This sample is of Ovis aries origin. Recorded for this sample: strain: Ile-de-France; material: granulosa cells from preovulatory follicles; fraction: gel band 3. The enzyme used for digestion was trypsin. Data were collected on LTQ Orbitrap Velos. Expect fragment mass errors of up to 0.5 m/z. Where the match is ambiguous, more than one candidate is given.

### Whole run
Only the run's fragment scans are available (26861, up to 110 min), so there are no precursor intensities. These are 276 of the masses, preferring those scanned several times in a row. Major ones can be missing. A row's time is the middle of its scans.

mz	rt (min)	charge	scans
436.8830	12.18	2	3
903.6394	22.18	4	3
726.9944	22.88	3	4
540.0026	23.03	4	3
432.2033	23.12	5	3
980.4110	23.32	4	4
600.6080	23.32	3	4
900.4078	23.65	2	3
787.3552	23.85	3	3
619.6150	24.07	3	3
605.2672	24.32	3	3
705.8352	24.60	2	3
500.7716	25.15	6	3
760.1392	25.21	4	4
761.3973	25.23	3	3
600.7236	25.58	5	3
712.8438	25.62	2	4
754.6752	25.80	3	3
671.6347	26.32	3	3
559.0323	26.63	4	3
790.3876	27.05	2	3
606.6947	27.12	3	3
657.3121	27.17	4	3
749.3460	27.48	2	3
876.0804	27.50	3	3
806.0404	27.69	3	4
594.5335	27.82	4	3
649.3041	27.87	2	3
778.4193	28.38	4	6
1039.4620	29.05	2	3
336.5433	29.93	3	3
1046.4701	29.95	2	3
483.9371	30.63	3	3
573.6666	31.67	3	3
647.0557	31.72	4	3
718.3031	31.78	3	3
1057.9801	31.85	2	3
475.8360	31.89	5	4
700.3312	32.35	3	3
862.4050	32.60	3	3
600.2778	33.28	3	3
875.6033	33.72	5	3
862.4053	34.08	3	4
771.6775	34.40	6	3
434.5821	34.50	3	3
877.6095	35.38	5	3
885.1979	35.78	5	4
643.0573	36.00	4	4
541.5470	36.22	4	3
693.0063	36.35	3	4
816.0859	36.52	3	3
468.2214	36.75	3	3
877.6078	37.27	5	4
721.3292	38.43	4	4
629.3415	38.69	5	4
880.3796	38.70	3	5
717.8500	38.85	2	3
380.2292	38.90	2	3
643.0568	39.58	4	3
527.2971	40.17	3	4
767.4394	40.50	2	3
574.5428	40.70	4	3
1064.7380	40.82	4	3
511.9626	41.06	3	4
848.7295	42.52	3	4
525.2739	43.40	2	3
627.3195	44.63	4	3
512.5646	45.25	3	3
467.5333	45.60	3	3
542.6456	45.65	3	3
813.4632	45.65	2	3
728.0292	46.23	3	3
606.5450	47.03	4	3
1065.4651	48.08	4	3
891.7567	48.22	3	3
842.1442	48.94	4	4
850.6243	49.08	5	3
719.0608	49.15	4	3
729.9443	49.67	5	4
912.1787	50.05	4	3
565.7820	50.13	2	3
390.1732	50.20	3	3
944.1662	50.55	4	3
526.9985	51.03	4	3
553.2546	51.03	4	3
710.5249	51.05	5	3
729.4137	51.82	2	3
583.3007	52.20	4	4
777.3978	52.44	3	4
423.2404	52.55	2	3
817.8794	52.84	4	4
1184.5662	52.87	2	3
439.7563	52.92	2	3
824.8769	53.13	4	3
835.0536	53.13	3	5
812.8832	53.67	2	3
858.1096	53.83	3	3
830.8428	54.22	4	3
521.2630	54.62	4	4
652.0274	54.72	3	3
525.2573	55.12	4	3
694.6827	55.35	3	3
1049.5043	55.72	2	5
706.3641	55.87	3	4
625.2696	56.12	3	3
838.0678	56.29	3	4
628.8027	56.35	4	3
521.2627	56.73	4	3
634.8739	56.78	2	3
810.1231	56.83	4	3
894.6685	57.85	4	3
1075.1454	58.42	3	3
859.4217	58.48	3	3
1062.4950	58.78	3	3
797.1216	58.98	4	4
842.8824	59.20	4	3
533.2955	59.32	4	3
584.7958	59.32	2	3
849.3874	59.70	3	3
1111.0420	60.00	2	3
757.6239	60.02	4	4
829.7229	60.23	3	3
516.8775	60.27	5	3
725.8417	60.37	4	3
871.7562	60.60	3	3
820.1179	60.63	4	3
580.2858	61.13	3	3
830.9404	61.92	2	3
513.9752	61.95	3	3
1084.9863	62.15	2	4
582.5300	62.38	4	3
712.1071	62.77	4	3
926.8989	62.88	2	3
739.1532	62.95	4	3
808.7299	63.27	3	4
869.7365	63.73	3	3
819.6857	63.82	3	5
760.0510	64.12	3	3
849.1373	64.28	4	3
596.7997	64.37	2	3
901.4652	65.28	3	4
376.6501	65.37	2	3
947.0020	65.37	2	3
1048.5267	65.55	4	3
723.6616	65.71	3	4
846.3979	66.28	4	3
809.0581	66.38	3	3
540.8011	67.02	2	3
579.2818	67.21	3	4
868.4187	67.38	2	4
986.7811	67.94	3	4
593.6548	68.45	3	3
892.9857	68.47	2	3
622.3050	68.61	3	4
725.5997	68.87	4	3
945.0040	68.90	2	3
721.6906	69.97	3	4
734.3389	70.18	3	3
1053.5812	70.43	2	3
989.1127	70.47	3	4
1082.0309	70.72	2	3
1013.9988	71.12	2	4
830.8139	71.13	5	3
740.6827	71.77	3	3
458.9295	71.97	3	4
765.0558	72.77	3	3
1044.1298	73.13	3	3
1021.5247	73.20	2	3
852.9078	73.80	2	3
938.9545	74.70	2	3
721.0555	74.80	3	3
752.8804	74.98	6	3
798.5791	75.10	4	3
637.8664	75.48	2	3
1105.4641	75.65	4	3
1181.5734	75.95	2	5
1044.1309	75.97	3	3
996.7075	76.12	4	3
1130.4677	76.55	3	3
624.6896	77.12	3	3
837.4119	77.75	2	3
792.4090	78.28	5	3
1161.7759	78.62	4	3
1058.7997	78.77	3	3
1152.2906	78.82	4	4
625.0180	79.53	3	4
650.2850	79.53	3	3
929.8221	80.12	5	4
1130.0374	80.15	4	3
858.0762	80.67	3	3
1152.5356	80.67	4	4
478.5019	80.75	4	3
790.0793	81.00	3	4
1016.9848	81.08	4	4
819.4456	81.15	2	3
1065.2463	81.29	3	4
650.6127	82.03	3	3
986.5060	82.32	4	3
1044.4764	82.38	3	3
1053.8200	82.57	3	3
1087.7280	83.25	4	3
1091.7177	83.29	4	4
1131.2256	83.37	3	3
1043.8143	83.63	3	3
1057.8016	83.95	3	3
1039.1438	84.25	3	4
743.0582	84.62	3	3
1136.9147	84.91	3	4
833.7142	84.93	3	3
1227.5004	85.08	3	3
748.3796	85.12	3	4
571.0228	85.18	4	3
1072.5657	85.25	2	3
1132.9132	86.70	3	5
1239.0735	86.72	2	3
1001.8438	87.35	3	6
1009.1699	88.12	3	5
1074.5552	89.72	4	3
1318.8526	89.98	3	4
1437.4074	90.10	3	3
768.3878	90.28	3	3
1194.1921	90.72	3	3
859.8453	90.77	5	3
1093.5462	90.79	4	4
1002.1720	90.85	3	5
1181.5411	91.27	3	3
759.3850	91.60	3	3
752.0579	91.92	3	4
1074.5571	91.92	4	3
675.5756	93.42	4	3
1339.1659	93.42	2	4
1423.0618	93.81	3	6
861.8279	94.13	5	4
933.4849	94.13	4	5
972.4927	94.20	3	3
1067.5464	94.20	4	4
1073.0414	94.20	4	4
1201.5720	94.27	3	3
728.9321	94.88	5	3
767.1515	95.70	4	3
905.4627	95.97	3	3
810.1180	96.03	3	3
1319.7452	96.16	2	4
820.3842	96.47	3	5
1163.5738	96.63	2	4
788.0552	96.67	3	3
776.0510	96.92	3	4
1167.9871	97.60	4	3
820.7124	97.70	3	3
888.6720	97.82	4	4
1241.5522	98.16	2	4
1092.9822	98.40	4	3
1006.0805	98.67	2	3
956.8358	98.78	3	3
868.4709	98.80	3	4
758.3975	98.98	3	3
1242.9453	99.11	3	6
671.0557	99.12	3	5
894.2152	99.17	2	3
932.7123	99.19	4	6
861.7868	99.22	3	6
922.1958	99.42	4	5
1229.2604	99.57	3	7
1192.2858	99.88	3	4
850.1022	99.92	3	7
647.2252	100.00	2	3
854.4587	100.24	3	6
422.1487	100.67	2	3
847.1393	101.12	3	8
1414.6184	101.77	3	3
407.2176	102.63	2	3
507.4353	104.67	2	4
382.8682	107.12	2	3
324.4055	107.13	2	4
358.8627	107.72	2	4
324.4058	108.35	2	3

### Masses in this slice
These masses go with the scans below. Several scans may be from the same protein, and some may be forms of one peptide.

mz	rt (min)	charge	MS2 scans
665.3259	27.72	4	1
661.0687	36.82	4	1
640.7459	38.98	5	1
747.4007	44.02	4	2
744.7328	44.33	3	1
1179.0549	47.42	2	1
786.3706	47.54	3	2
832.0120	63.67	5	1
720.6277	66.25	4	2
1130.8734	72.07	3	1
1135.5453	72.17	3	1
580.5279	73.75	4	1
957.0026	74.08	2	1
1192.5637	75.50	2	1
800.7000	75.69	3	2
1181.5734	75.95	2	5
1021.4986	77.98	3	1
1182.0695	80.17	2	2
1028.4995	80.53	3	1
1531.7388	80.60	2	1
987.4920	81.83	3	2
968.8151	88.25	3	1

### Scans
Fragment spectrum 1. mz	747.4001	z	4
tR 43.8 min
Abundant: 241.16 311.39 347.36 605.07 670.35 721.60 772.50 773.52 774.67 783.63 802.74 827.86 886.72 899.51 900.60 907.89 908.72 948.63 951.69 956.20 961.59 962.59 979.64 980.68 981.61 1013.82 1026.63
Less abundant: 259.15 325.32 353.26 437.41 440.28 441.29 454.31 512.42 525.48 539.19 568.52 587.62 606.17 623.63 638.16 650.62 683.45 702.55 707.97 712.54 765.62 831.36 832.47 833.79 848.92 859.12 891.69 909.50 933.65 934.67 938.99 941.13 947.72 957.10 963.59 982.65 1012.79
Call: EEAPSLRPVPPPISGGGYRPRPVTETAR
Conf.: probable, 90%
Lower-ranked matches: none
Source protein: Fibrinogen beta chain (JEQ12_007054, A0A836CUX2)
Interpreted peaks: 241.16 [b2-18] | 259.15 [b2] | 347.36 [y3] | 539.19 [b10^2] | 587.62 [b11^2] | 670.35 [y19^3] | 773.52 [y7] | 774.67 [y7+i] | 783.63 [b7] | 802.74 [y15^2] | 859.12 [y16^2] | 886.72 [y25^3] | 907.89 [y17^2] | 956.20 [y18^2] | 961.59 [b9-18] | 962.59 [b9-18+i] | 979.64 [b9] | 980.68 [b9+i] | 1026.63 [y9]

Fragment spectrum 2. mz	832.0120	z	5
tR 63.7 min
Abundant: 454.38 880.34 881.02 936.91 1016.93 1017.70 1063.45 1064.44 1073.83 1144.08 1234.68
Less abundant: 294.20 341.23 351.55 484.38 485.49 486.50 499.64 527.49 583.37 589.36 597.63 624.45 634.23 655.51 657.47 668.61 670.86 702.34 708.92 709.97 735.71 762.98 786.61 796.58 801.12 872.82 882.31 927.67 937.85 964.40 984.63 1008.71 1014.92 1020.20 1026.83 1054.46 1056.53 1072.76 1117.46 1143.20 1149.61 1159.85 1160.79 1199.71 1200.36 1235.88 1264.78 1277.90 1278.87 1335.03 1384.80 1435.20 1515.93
Call: KPPDADGC[+57.0215]LHADPDLGVLC[+57.0215]PTGC[+57.0215]QLQDTLVKQERPVR
Conf.: probable, 90%
Lower-ranked matches: none
Source protein: Fibrinogen beta chain (JEQ12_007054, A0A836CUX2)
Interpreted peaks: 341.23 [b7^2] | 527.49 [y4] | 624.45 [b6] | 670.86 [y11^2] | 880.34 [b17^2] | 927.67 [b18-18^2] | 936.91 [b18^2] | 1063.45 [y18^2] | 1143.20 [y19^2] | 1144.08 [b22^2] | 1199.71 [y20^2] | 1277.90 [y22^2]

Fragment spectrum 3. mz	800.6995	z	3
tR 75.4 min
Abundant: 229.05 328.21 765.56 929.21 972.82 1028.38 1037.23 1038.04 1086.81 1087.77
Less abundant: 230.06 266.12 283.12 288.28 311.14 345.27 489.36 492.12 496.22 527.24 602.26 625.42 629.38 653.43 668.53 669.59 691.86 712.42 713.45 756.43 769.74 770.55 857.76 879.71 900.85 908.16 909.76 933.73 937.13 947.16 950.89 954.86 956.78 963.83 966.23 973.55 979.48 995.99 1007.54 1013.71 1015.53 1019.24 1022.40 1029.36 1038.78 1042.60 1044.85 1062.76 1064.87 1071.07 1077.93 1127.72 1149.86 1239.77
Call: NNVESVSQTSSSTFEYITQLK with a calcium ion in place of two protons (+37.947 Da) (unlocalised)
Conf.: possible, 40%
Lower-ranked matches: none
Source protein: Fibrinogen beta chain (JEQ12_007054, A0A836CUX2), if the peptide is right
Interpreted peaks: 229.05 [b2] | 311.14 [b3-17] | 328.21 [b3] | 489.36 [y4] | 527.24 [b5-17] | 625.42 [b6-18 or y10-18^2] | 712.42 [b7-18 or y12-18^2] | 765.56 [y6] | 879.71 [y15^2] | 929.21 [y16^2] | 956.78 [b17^2] | 972.82 [y17^2] | 1037.23 [y18^2] | 1071.07 [b19^2] | 1086.81 [y19^2] | 1127.72 [b20^2]

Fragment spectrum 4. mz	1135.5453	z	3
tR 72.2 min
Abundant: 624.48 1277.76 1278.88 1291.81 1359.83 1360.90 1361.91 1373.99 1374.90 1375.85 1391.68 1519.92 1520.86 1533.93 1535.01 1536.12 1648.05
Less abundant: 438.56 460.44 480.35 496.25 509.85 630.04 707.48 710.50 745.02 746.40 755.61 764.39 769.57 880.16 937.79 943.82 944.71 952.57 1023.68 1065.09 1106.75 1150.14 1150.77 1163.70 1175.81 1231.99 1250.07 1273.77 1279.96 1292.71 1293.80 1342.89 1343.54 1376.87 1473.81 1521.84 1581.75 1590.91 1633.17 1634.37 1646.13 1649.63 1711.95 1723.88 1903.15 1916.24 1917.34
Call: KPPDADGC[+57.0215]LHADPDLGVLC[+71.0371]PTGC[+57.0215]QLQDTLVK
Conf.: possible, 40%
Lower-ranked matches: none
Source protein: Fibrinogen beta chain (JEQ12_007054, A0A836CUX2), if the peptide is right
Interpreted peaks: 460.44 [y4] | 624.48 [b6] | 880.16 [b17^2] | 944.71 [y8] | 1023.68 [b19^2] | 1273.77 [y23-18^2] | 1277.76 [b12] | 1278.88 [b12+i] | 1342.89 [b25-18^2 or y12-17] | 1359.83 [y12] | 1360.90 [y12+i] | 1533.93 [y13] | 1535.01 [y13+i] | 1916.24 [y17]

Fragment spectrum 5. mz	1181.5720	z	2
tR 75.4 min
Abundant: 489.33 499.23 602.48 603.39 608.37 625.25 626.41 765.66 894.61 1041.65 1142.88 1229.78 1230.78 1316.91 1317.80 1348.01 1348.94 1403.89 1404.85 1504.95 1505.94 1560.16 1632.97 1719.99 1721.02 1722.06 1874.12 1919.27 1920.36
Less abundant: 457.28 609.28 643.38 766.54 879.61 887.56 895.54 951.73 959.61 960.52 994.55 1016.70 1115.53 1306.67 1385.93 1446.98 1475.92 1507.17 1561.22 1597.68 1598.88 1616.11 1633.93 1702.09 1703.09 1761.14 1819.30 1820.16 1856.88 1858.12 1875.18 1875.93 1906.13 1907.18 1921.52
Call: NNVESVSQTSSSTFEYITQLK
Conf.: confident, 99%
Lower-ranked matches: none
Source protein: Fibrinogen beta chain (JEQ12_007054, A0A836CUX2)
Interpreted peaks: 457.28 [b4] | 489.33 [y4] | 602.48 [y5] | 643.38 [b6] | 765.66 [y6] | 766.54 [y6+i] | 894.61 [y7] | 895.54 [y7+i] | 959.61 [b9] | 1041.65 [y8] | 1142.88 [y9] | 1229.78 [y10] | 1230.78 [y10+i] | 1316.91 [y11] | 1317.80 [y11+i] | 1385.93 [y12-18] | 1403.89 [y12] | 1404.85 [y12+i] | 1504.95 [y13] | 1505.94 [y13+i] | 1632.97 [y14] | 1633.93 [y14+i] | 1719.99 [y15] | 1721.02 [y15+i] | 1856.88 [b17-17] | 1874.12 [b17] | 1875.18 [b17+i] | 1906.13 [y17] | 1907.18 [y17+i]

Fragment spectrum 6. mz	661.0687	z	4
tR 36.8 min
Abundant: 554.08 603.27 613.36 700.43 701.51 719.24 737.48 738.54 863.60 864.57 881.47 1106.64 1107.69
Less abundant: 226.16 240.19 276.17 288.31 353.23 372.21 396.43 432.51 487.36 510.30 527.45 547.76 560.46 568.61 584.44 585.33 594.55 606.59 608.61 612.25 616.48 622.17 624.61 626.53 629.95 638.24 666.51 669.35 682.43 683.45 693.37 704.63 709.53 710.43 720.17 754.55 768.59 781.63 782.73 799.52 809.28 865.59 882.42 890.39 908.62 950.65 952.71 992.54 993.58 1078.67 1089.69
Call: [-17.0265]-QRQNQVKDNENVVNEYSSHLEK
Conf.: confident, 99%
Lower-ranked matches: none
Source protein: Fibrinogen beta chain (JEQ12_007054, A0A836CUX2)
Interpreted peaks: 240.19 [a2] | 276.17 [y2] | 372.21 [y3-17] | 396.43 [b3] | 432.51 [y7^2] | 510.30 [b4] | 554.08 [y9^2] | 613.36 [y5] | 669.35 [b11^2] | 682.43 [y6-18] | 683.45 [y6-17] | 700.43 [y6] | 701.51 [y6+i] | 719.24 [b12^2] | 737.48 [b6] | 738.54 [b6+i] | 768.59 [b13^2] | 863.60 [y7] | 864.57 [y7+i] | 992.54 [y8] | 1106.64 [y9] | 1107.69 [y9+i]

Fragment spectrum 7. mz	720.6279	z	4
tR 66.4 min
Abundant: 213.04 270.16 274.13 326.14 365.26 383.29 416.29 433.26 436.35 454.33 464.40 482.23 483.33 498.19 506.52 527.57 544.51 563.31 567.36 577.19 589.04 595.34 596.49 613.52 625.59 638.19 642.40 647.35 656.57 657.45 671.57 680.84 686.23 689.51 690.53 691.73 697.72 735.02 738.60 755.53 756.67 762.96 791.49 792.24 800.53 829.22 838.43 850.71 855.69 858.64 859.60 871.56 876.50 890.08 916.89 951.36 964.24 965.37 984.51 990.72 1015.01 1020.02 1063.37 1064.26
Call: PDLGVLC[+57.0215]PTGC[+57.0215]QLQDTLVKQERPVR
Conf.: confident, 99%
Lower-ranked matches: none
Source protein: Fibrinogen beta chain (JEQ12_007054, A0A836CUX2)
Interpreted peaks: 213.04 [b2] | 274.13 [y2] | 326.14 [b3] | 383.29 [b4] | 482.23 [b5] | 483.33 [b5+i] | 506.52 [y8^2] | 595.34 [b6] | 596.49 [b6+i] | 613.52 [y10^2] | 656.57 [y5] | 735.02 [y12^2] | 791.49 [y13^2] | 855.69 [y14^2] | 890.08 [y23^3] | 964.24 [y16^2] | 984.51 [b18^2] | 1015.01 [y17^2] | 1063.37 [y18^2]

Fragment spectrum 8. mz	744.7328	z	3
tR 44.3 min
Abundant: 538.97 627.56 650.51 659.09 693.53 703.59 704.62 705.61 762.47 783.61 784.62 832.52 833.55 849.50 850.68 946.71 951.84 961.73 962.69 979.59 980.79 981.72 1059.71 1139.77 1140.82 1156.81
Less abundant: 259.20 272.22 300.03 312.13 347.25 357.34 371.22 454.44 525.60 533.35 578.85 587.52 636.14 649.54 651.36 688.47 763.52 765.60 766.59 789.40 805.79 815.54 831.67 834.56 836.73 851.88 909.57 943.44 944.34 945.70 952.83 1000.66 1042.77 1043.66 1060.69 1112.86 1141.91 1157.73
Against scan 1, this peptide measures about 754.39 Da lighter. The peaks in common include that scan's b2, b7, b9, b10^2 and b11^2. Moved by the same mass: scan 1's y9 to 272.22 (y2 here).
Call: EEAPSLRPVPPPISGGGYRPR
Conf.: confident, 99%
Lower-ranked matches: none
Source protein: Fibrinogen beta chain (JEQ12_007054, A0A836CUX2)
Interpreted peaks: 259.20 [b2] | 272.22 [y2] | 538.97 [b10^2] | 587.52 [b11^2] | 627.56 [y12^2 or b6] | 636.14 [b12^2] | 659.09 [y19^3] | 688.47 [y6-17] | 762.47 [y7] | 763.52 [y7+i] | 765.60 [b7-18] | 783.61 [b7] | 831.67 [y8-18] | 849.50 [y8] | 850.68 [y8+i] | 945.70 [y9-17] | 961.73 [b9-18] | 979.59 [b9] | 1059.71 [y10] | 1060.69 [y10+i] | 1156.81 [y11] | 1157.73 [y11+i]

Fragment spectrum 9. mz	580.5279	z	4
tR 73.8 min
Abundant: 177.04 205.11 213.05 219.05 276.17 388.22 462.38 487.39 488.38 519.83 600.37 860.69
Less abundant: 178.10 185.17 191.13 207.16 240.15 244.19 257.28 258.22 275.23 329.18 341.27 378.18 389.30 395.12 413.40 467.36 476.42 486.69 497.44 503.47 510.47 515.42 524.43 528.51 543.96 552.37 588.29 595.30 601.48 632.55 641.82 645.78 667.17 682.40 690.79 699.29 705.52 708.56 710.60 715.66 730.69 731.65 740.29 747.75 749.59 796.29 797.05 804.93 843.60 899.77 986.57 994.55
Call: GFAFVTFDDHDSVDKIVIQK with a calcium ion in place of two protons (+37.947 Da); the site is not settled
Conf.: probable, 90%
Lower-ranked matches: none
Source protein: Uncharacterized protein (LOC101114597, A0AC11CSY0)
Interpreted peaks: 177.04 [a2] | 205.11 [b2] | 244.19 [y4^2] | 275.23 [y2] | 276.17 [b3] | 388.22 [y3] | 389.30 [y3+i] | 487.39 [y4] | 488.38 [y4+i] | 519.83 [b9^2] | 588.29 [b10^2] | 595.30 [a6] | 600.37 [y5] | 601.48 [y5+i] | 645.78 [b11^2] | 796.29 [b14^2] | 843.60 [y7]

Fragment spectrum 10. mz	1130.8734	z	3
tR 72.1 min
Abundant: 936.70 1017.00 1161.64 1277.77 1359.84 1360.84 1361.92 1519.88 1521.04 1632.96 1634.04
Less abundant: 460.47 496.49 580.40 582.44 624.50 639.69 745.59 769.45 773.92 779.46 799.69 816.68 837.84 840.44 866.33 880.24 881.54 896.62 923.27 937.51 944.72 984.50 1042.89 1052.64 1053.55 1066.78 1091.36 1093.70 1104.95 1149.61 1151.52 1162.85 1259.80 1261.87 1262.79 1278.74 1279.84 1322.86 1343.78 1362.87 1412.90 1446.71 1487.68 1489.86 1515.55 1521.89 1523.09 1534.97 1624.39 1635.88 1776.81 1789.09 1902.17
Against scan 2, this peptide measures about 765.43 Da lighter. Recurring here: scan 2's b6, b17^2 and b18^2.
Call: KPPDADGC[+57.0215]LHADPDLGVLC[+57.0215]PTGC[+57.0215]QLQDTLVK
Conf.: confident, 99%
Lower-ranked matches: none
Source protein: Fibrinogen beta chain (JEQ12_007054, A0A836CUX2)
Interpreted peaks: 460.47 [y4] | 624.50 [b6] | 639.69 [b12^2] | 745.59 [b14^2] | 799.69 [y7-17] | 816.68 [y7] | 880.24 [b17^2] | 923.27 [y25^3] | 936.70 [b18^2] | 944.72 [y8] | 1104.95 [y9] | 1161.64 [y10] | 1259.80 [b12-18] | 1277.77 [b12] | 1278.74 [b12+i] | 1359.84 [y12] | 1360.84 [y12+i] | 1489.86 [b14] | 1519.88 [y13] | 1521.04 [y13+i] | 1534.97 [y28^2] | 1632.96 [y14] | 1634.04 [y14+i] | 1789.09 [y16] | 1902.17 [y17]

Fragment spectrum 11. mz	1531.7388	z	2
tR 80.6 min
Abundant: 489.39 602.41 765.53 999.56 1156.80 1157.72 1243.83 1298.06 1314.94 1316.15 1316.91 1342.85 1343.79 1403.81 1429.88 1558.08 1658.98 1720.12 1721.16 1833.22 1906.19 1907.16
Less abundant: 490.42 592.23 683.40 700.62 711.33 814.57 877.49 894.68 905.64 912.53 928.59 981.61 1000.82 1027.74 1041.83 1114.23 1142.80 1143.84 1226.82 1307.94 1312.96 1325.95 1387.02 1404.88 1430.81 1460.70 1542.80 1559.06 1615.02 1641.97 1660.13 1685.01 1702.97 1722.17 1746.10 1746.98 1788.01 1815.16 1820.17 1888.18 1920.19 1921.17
Call: SVEDLRNNVESVSQTSSSTFEYITQLK at M+1
Conf.: probable, 85%
Lower-ranked matches: none
Source protein: Fibrinogen beta chain (JEQ12_007054, A0A836CUX2)
Interpreted peaks: 489.39 [y4] | 490.42 [y4+i] | 700.62 [b6] | 765.53 [y6] | 814.57 [b7] | 894.68 [y7] | 928.59 [b8] | 1027.74 [b9] | 1041.83 [y8] | 1142.80 [y9] | 1156.80 [b10] | 1157.72 [b10+i] | 1226.82 [b11-17] | 1243.83 [b11] | 1314.94 [a12] | 1316.15 [y23^2] | 1325.95 [b12-17] | 1342.85 [b12] | 1343.79 [b12+i] | 1403.81 [y12] | 1404.88 [y12+i] | 1429.88 [b13] | 1430.81 [b13+i] | 1558.08 [b14] | 1559.06 [b14+i] | 1615.02 [y14-18] | 1641.97 [b15-17] | 1658.98 [b15] | 1660.13 [b15+i] | 1720.12 [y15] | 1721.16 [y15+i] | 1746.10 [b16] | 1746.98 [b16+i] | 1815.16 [b17-18] | 1833.22 [b17] | 1888.18 [y17-18] | 1906.19 [y17] | 1907.16 [y17+i] | 1920.19 [b18] | 1921.17 [b18+i]

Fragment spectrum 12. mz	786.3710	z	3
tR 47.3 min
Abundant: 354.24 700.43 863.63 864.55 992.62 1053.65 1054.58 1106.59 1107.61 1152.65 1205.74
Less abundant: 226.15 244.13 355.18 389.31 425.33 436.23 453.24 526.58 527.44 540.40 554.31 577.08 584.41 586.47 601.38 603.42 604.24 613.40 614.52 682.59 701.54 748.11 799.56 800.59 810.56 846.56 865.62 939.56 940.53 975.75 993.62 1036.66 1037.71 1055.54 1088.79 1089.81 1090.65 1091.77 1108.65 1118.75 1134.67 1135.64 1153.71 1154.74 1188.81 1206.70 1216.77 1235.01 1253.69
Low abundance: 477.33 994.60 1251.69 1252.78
Compared with scan 6, this peptide measures about 284.15 Da lighter. The peaks in common include that scan's y5, y6, y7, y8 and y9. Shifted by that mass, divided by the ion's charge: scan 6's b4 to 226.15 (b2 here), b6 to 453.24 (b4 here), b12^2 to 577.08 (b10^2 here).
Call: [-17.0265]-QNQVKDNENVVNEYSSHLEK
Conf.: confident, 99%
Lower-ranked matches: none
Source protein: Fibrinogen beta chain (JEQ12_007054, A0A836CUX2)
Interpreted peaks: 226.15 [b2] | 354.24 [b3] | 355.18 [b3+i] | 389.31 [y3] | 425.33 [a4] | 453.24 [b4] | 577.08 [b10^2] | 603.42 [y10^2] | 613.40 [y5] | 614.52 [y5+i] | 700.43 [y6] | 701.54 [y6+i] | 748.11 [b13^2] | 810.56 [b7] | 846.56 [y7-17] | 863.63 [y7] | 864.55 [y7+i] | 939.56 [b8] | 992.62 [y8] | 993.62 [y8+i] | 1053.65 [b9] | 1054.58 [b9+i] | 1106.59 [y9] | 1107.61 [y9+i] | 1134.67 [b10-18] | 1135.64 [b10-17] | 1152.65 [b10] | 1153.71 [b10+i] | 1205.74 [y10] | 1206.70 [y10+i] | 1251.69 [b11] | 1252.78 [b11+i]

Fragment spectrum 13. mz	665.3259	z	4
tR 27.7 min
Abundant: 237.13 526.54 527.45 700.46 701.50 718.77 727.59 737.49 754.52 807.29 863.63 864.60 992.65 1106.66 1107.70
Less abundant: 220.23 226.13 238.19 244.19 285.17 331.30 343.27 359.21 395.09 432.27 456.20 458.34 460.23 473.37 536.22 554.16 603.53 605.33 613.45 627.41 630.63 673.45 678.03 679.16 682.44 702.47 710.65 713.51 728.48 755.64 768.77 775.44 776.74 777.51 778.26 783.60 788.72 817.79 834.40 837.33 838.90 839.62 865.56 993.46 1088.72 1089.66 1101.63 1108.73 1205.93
Against scan 6, this peptide measures about 17.03 Da heavier. Recurring here: scan 6's y5, y6, y7, y7^2, y8, y9 and y9^2. Shifted by that mass, divided by the ion's charge: scan 6's b6 to 754.52, b11^2 to 678.03, b12^2 to 727.59.
Call: QRQNQVKDNENVVNEYSSHLEK
Conf.: confident, 99%
Lower-ranked matches: none
Source protein: Fibrinogen beta chain (JEQ12_007054, A0A836CUX2)
Interpreted peaks: 432.27 [y7^2] | 526.54 [y4] | 554.16 [y9^2] | 603.53 [y10^2] | 613.45 [y5] | 678.03 [b11^2] | 700.46 [y6] | 701.50 [y6+i] | 727.59 [b12^2] | 737.49 [b6-17] | 754.52 [b6] | 755.64 [b6+i] | 834.40 [b14^2] | 863.63 [y7] | 992.65 [y8] | 993.46 [y8+i] | 1089.66 [y9-17] | 1106.66 [y9] | 1107.70 [y9+i]

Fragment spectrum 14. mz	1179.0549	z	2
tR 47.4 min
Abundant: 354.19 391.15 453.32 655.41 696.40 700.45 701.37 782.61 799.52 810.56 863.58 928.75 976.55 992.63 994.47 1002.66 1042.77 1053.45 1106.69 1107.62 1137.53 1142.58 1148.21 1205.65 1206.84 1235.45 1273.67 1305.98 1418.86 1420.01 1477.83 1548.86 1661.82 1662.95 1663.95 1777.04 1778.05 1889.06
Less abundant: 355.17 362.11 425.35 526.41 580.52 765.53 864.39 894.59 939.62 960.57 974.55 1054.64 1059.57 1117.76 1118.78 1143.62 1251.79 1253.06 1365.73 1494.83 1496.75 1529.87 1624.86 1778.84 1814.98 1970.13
Same neutral mass as scan 12, in a different charge state and at about the same time. Shared peaks include that scan's b8, b9, b11, y6, y7, y8, y9 and y10.
Call: [-17.0265]-QNQVKDNENVVNEYSSHLEK
Conf.: confident, 99%
Lower-ranked matches: none
Source protein: Fibrinogen beta chain (JEQ12_007054, A0A836CUX2)
Interpreted peaks: 354.19 [b3] | 425.35 [a4] | 453.32 [b4] | 526.41 [y4] | 696.40 [b6] | 700.45 [y6] | 701.37 [y6+i] | 782.61 [a7] | 810.56 [b7] | 863.58 [y7] | 864.39 [y7+i] | 939.62 [b8] | 974.55 [y8-18] | 992.63 [y8] | 1002.66 [y17^2] | 1053.45 [b9] | 1054.64 [b9+i] | 1106.69 [y9] | 1107.62 [y9+i] | 1205.65 [y10] | 1206.84 [y10+i] | 1251.79 [b11] | 1365.73 [b12] | 1418.86 [y12] | 1420.01 [y12+i] | 1477.83 [b13-17] | 1494.83 [b13] | 1529.87 [y13-18] | 1661.82 [y14] | 1662.95 [y14+i] | 1777.04 [y15] | 1778.05 [y15+i] | 1814.98 [b16-17]

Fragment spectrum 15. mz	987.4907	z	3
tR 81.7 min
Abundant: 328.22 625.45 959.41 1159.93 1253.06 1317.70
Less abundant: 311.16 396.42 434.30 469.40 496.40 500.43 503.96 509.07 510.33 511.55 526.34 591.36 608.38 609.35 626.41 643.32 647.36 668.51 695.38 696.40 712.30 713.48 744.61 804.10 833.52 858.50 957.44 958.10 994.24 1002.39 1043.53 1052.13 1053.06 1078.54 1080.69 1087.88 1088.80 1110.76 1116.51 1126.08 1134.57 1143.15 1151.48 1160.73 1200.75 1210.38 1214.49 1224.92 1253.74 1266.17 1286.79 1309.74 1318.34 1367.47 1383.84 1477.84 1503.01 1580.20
Call: NNVESVSQTSSSTFEYITQLK[+57.0215]NIWK
Conf.: unlikely, 30%
Lower-ranked matches: none
Source protein: Fibrinogen beta chain (JEQ12_007054, A0A836CUX2), if the peptide is right
Interpreted peaks: 311.16 [b3-17] | 328.22 [b3] | 526.34 [b5-18] | 643.32 [b6] | 712.30 [b7-18] | 713.48 [b7-18+i] | 744.61 [y18^3] | 858.50 [y6 or b8] | 958.10 [y15^2] | 959.41 [b9] | 1087.88 [y8] | 1116.51 [b11-17 or y18^2] | 1159.93 [y19^2] | 1200.75 [y9] | 1253.06 [y21^2]

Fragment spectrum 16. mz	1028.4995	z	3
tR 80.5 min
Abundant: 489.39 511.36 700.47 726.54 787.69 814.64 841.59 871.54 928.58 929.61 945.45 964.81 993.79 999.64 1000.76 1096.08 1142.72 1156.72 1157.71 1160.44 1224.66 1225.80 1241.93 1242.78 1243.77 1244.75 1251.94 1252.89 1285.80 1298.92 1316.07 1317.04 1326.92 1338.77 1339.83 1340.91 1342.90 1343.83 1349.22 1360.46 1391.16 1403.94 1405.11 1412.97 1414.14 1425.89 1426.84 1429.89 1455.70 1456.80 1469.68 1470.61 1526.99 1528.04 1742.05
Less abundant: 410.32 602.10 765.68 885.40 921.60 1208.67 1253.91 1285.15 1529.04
Call: SVEDLRNNVESVSQTSSSTFEYITQLK, carrying a sodium ion in place of a proton (+21.982 Da) at an undetermined site
Conf.: probable, 90%
Lower-ranked matches: none
Source protein: Fibrinogen beta chain (JEQ12_007054, A0A836CUX2)
Interpreted peaks: 489.39 [y4] | 700.47 [b6] | 765.68 [y6] | 814.64 [b7] | 871.54 [y15^2] | 885.40 [y23^3] | 928.58 [b8] | 929.61 [b8+i] | 964.81 [y17^2] | 999.64 [y26^3 or a9] | 1156.72 [b10] | 1157.71 [b10+i] | 1160.44 [b21^2] | 1225.80 [b11-18] | 1241.93 [b22^2] | 1243.77 [b11] | 1244.75 [b11+i] | 1338.77 [y11] | 1339.83 [b24-18^2] | 1342.90 [b12] | 1343.83 [b12+i] | 1403.94 [b25-18^2] | 1412.97 [b25^2] | 1425.89 [y12] | 1426.84 [y12+i] | 1429.89 [b13] | 1469.68 [b26^2] | 1526.99 [y13] | 1528.04 [y13+i] | 1742.05 [y15]

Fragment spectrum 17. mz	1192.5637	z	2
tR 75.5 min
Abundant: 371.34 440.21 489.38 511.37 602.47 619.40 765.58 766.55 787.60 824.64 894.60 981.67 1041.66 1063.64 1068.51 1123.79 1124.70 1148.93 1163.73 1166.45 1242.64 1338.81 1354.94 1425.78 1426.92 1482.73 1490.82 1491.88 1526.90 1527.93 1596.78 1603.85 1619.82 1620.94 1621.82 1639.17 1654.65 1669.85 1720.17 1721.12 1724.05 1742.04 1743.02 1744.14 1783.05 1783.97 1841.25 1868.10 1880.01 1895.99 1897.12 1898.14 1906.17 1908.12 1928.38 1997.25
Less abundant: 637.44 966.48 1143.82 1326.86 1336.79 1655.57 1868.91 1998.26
Call: none found

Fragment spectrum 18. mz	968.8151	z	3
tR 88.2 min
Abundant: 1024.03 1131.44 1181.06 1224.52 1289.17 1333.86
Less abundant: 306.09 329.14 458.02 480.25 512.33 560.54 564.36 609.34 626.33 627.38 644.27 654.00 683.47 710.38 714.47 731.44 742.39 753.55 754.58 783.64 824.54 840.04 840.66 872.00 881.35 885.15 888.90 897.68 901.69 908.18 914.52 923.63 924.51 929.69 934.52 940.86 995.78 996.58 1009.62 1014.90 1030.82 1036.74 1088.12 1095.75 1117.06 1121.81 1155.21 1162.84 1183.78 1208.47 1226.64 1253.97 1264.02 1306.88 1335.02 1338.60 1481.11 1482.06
Call: no peptide assigned

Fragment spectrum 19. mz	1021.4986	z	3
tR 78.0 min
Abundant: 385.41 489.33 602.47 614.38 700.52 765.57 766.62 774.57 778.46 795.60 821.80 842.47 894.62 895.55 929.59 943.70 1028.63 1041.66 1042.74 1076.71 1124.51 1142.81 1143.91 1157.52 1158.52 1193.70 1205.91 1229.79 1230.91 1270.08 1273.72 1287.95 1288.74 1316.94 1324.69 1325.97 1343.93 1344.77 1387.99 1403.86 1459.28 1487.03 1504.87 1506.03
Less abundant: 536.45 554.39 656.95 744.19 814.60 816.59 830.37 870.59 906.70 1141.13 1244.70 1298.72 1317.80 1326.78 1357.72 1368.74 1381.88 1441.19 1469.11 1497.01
Compared with scan 16, this peptide measures about 21.00 Da lighter. Shared peaks include scan 16's b6, b7, y4 and y6.
Call: SVEDLRNN[+0.9840]VESVSQTSSSTFEYITQLK
Conf.: possible, 60%
Lower-ranked matches: SVEDLRN[+0.9840]NVESVSQTSSSTFEYITQLK (unlikely, 30%)
The site of the modification is ambiguous.
Source protein: Fibrinogen beta chain (JEQ12_007054, A0A836CUX2)
Interpreted peaks (best match): 489.33 [y4] | 602.47 [y5] | 700.52 [b6] | 744.19 [y13-18^2] | 765.57 [y6] | 766.62 [y6+i] | 814.60 [b7] | 830.37 [b15^2] | 894.62 [y7] | 895.55 [y7+i] | 929.59 [b8] | 1028.63 [b9] | 1041.66 [y8] | 1042.74 [y8+i] | 1142.81 [y9] | 1143.91 [y9+i] | 1229.79 [y10] | 1230.91 [y10+i] | 1244.70 [b11] | 1287.95 [b23^2] | 1298.72 [y11-18] | 1316.94 [y23^2 or y11] | 1403.86 [y12] | 1504.87 [y13] | 1506.03 [y13+i]

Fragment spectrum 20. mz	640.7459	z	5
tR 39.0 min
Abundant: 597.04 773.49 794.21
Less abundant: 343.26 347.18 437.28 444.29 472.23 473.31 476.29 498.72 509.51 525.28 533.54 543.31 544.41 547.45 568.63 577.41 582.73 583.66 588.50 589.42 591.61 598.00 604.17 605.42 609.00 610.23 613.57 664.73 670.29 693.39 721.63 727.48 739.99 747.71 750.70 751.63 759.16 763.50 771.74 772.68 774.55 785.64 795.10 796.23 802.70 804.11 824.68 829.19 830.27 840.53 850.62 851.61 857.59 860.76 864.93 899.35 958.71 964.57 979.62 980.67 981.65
Against scan 1, the neutral mass is about 213.12 Da heavier. Recurring here: scan 1's y3, y7 and y15^2. Moved by the same mass: that scan's b2 to 472.23 (b3 here).
Call: [+57.0215]-REEAPSLRPVPPPISGGGYRPRPVTETAR
Conf.: possible, 60%
Lower-ranked matches: RE[+57.0215]EAPSLRPVPPPISGGGYRPRPVTETAR (unlikely, 5%); REE[+57.0215]APSLRPVPPPISGGGYRPRPVTETAR (unlikely, 5%)
The site of the modification is ambiguous.
Source protein: Fibrinogen beta chain (JEQ12_007054, A0A836CUX2), if the peptide is right
Interpreted peaks (best match): 343.26 [b2] | 347.18 [y3] | 444.29 [a3] | 472.23 [b3] | 473.31 [b3+i] | 476.29 [y4] | 498.72 [b8^2] | 525.28 [b4-18] | 543.31 [b4] | 547.45 [b9^2] | 577.41 [y5] | 597.04 [b10^2] | 727.48 [b6] | 759.16 [y14^2] | 773.49 [y7] | 774.55 [y7+i] | 802.70 [y15^2] | 840.53 [b7]

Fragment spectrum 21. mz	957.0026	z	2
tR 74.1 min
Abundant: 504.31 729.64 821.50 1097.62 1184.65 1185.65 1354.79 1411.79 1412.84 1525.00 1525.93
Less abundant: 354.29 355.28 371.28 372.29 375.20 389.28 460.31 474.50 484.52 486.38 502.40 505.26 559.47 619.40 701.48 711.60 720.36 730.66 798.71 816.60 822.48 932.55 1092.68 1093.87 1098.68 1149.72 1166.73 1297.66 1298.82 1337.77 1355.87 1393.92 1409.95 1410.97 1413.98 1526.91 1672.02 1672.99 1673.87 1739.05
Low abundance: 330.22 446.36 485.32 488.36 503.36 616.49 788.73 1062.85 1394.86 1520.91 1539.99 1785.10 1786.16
Call: KLFIGGLSFETTDESLR
Conf.: confident, 99%
Lower-ranked matches: none
Source protein: Uncharacterized protein (LOC101114597, A0AC11CSY0)
Interpreted peaks: 371.28 [b3-18] | 375.20 [y3] | 389.28 [b3] | 474.50 [a4] | 484.52 [b4-18] | 486.38 [y4-18] | 502.40 [b4] | 503.36 [b4+i] | 504.31 [y4] | 505.26 [y4+i] | 559.47 [b5] | 616.49 [b6] | 619.40 [y5] | 701.48 [a7] | 711.60 [b7-18] | 720.36 [y6] | 729.64 [b7] | 730.66 [b7+i] | 788.73 [a8] | 798.71 [b8-18] | 816.60 [b8] | 821.50 [y7] | 822.48 [y7+i] | 932.55 [y8-18] | 1092.68 [b10] | 1093.87 [b10+i] | 1097.62 [y9] | 1098.68 [y9+i] | 1166.73 [y10-18] | 1184.65 [y10] | 1185.65 [y10+i] | 1297.66 [y11] | 1298.82 [y11+i] | 1337.77 [y12-17] | 1354.79 [y12] | 1355.87 [y12+i] | 1393.92 [y13-18] | 1409.95 [b13] | 1410.97 [b13+i] | 1411.79 [y13] | 1412.84 [y13+i] | 1520.91 [b14-18] | 1525.00 [y14] | 1525.93 [y14+i] | 1672.02 [y15] | 1672.99 [y15+i] | 1739.05 [b16] | 1785.10 [y16] | 1786.16 [y16+i]

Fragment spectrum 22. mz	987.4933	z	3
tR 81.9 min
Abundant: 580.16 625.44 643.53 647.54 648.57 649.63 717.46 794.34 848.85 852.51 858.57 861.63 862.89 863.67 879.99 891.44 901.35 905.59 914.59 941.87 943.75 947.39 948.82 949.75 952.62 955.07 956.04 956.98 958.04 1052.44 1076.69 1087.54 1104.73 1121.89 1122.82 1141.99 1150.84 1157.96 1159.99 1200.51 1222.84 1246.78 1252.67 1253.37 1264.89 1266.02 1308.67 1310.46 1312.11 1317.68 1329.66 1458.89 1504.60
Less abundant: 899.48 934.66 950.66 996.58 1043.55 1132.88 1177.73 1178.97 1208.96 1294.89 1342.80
Call: NNVESVSQTSSSTFEYITQLK[+57.0215]NIWK
Conf.: unlikely, 30%
Lower-ranked matches: none
Source protein: Fibrinogen beta chain (JEQ12_007054, A0A836CUX2), if the peptide is right
Interpreted peaks: 625.44 [b6-18] | 643.53 [b6] | 858.57 [y6 or b8] | 914.59 [y14^2] | 949.75 [y24^3] | 1052.44 [y17^2 or b19^2] | 1087.54 [y8] | 1159.99 [y19^2] | 1252.67 [y21^2]

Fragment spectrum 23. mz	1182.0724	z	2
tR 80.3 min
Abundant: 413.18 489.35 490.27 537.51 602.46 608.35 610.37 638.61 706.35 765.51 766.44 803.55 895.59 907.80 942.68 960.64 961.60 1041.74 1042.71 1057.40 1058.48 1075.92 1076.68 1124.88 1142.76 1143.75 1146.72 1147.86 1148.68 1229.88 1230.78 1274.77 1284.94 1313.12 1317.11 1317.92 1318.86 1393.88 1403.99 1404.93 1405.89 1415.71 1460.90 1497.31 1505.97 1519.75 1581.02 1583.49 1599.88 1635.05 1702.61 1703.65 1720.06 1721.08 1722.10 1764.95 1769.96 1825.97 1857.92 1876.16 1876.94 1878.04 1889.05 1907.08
Call: NNVESVSQTSSSTFEYITQ[+0.9840]LK
Conf.: possible, 45%
Lower-ranked matches: NNVESVSQTSSSTFEYITQLK at M+1 (unlikely, 5%); NNVESVSQ[+0.9840]TSSSTFEYITQLK (unlikely, 5%)
Source protein: Fibrinogen beta chain (JEQ12_007054, A0A836CUX2), if the peptide is right
Interpreted peaks (best match): 490.27 [y4] | 895.59 [y7] | 942.68 [b9-17] | 1143.75 [y9] | 1230.78 [y10] | 1317.92 [y11] | 1318.86 [y11+i] | 1404.93 [y12] | 1405.89 [y12+i] | 1505.97 [y13] | 1721.08 [y15] | 1722.10 [y15+i] | 1889.05 [y17-18] | 1907.08 [y17]

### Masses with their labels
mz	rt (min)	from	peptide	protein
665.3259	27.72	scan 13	QRQNQVKDNENVVNEYSSHLEK	Fibrinogen beta chain (A0A836CUX2)
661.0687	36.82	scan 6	[-17.0265]-QRQNQVKDNENVVNEYSSHLEK	Fibrinogen beta chain (A0A836CUX2)
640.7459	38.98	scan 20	[+57.0215]-REEAPSLRPVPPPISGGGYRPRPVTETAR (uncertain)	Fibrinogen beta chain (A0A836CUX2), if the peptide is right
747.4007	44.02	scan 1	EEAPSLRPVPPPISGGGYRPRPVTETAR	Fibrinogen beta chain (A0A836CUX2)
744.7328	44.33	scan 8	EEAPSLRPVPPPISGGGYRPR	Fibrinogen beta chain (A0A836CUX2)
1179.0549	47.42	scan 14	[-17.0265]-QNQVKDNENVVNEYSSHLEK	Fibrinogen beta chain (A0A836CUX2)
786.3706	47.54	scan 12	[-17.0265]-QNQVKDNENVVNEYSSHLEK	Fibrinogen beta chain (A0A836CUX2)
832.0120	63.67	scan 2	KPPDADGC[+57.0215]LHADPDLGVLC[+57.0215]PTGC[+57.0215]QLQDTLVKQERPVR	Fibrinogen beta chain (A0A836CUX2)
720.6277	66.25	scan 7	PDLGVLC[+57.0215]PTGC[+57.0215]QLQDTLVKQERPVR	Fibrinogen beta chain (A0A836CUX2)
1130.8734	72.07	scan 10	KPPDADGC[+57.0215]LHADPDLGVLC[+57.0215]PTGC[+57.0215]QLQDTLVK	Fibrinogen beta chain (A0A836CUX2)
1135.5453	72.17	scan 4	KPPDADGC[+57.0215]LHADPDLGVLC[+71.0371]PTGC[+57.0215]QLQDTLVK (only a guess)	Fibrinogen beta chain (A0A836CUX2), if the peptide is right
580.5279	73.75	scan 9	GFAFVTFDDHDSVDKIVIQK with a calcium ion in place of two protons (+37.947 Da) (unlocalised)	Uncharacterized protein (A0AC11CSY0)
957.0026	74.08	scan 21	KLFIGGLSFETTDESLR	Uncharacterized protein (A0AC11CSY0)
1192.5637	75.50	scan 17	unassigned	-
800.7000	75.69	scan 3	NNVESVSQTSSSTFEYITQLK + a calcium ion in place of two protons (+37.947 Da) (site open) (only a guess)	Fibrinogen beta chain (A0A836CUX2), if the peptide is right
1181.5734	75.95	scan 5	NNVESVSQTSSSTFEYITQLK	Fibrinogen beta chain (A0A836CUX2)
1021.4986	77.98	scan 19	SVEDLRNN[+0.9840]VESVSQTSSSTFEYITQLK (site uncertain)	Fibrinogen beta chain (A0A836CUX2)
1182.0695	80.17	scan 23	NNVESVSQTSSSTFEYITQ[+0.9840]LK (only a guess)	Fibrinogen beta chain (A0A836CUX2), if the peptide is right
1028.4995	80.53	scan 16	SVEDLRNNVESVSQTSSSTFEYITQLK with a sodium ion in place of a proton (+21.982 Da) (unlocalised)	Fibrinogen beta chain (A0A836CUX2)
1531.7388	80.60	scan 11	SVEDLRNNVESVSQTSSSTFEYITQLK at M+1	Fibrinogen beta chain (A0A836CUX2)
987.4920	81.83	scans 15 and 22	NNVESVSQTSSSTFEYITQLK[+57.0215]NIWK (only a guess)	Fibrinogen beta chain (A0A836CUX2), if the peptide is right
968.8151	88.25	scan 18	unassigned	-

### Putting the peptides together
- Scans 1, 2, 5, 6, 7, 8, 10, 11, 12, 13, 14, 16 and 19: 9 peptides of Fibrinogen beta chain (JEQ12_007054, A0A836CUX2). These scans cover residues 57-84, 91-127, 129-155 and 160-181 of its 494 residues. Scans 3, 4, 15, 20, 22 and 23 may belong here too.
- Scans 9 and 21: 2 peptides of Uncharacterized protein (LOC101114597, A0AC11CSY0). These scans cover residues 684-700 and 816-835 of its 989 residues.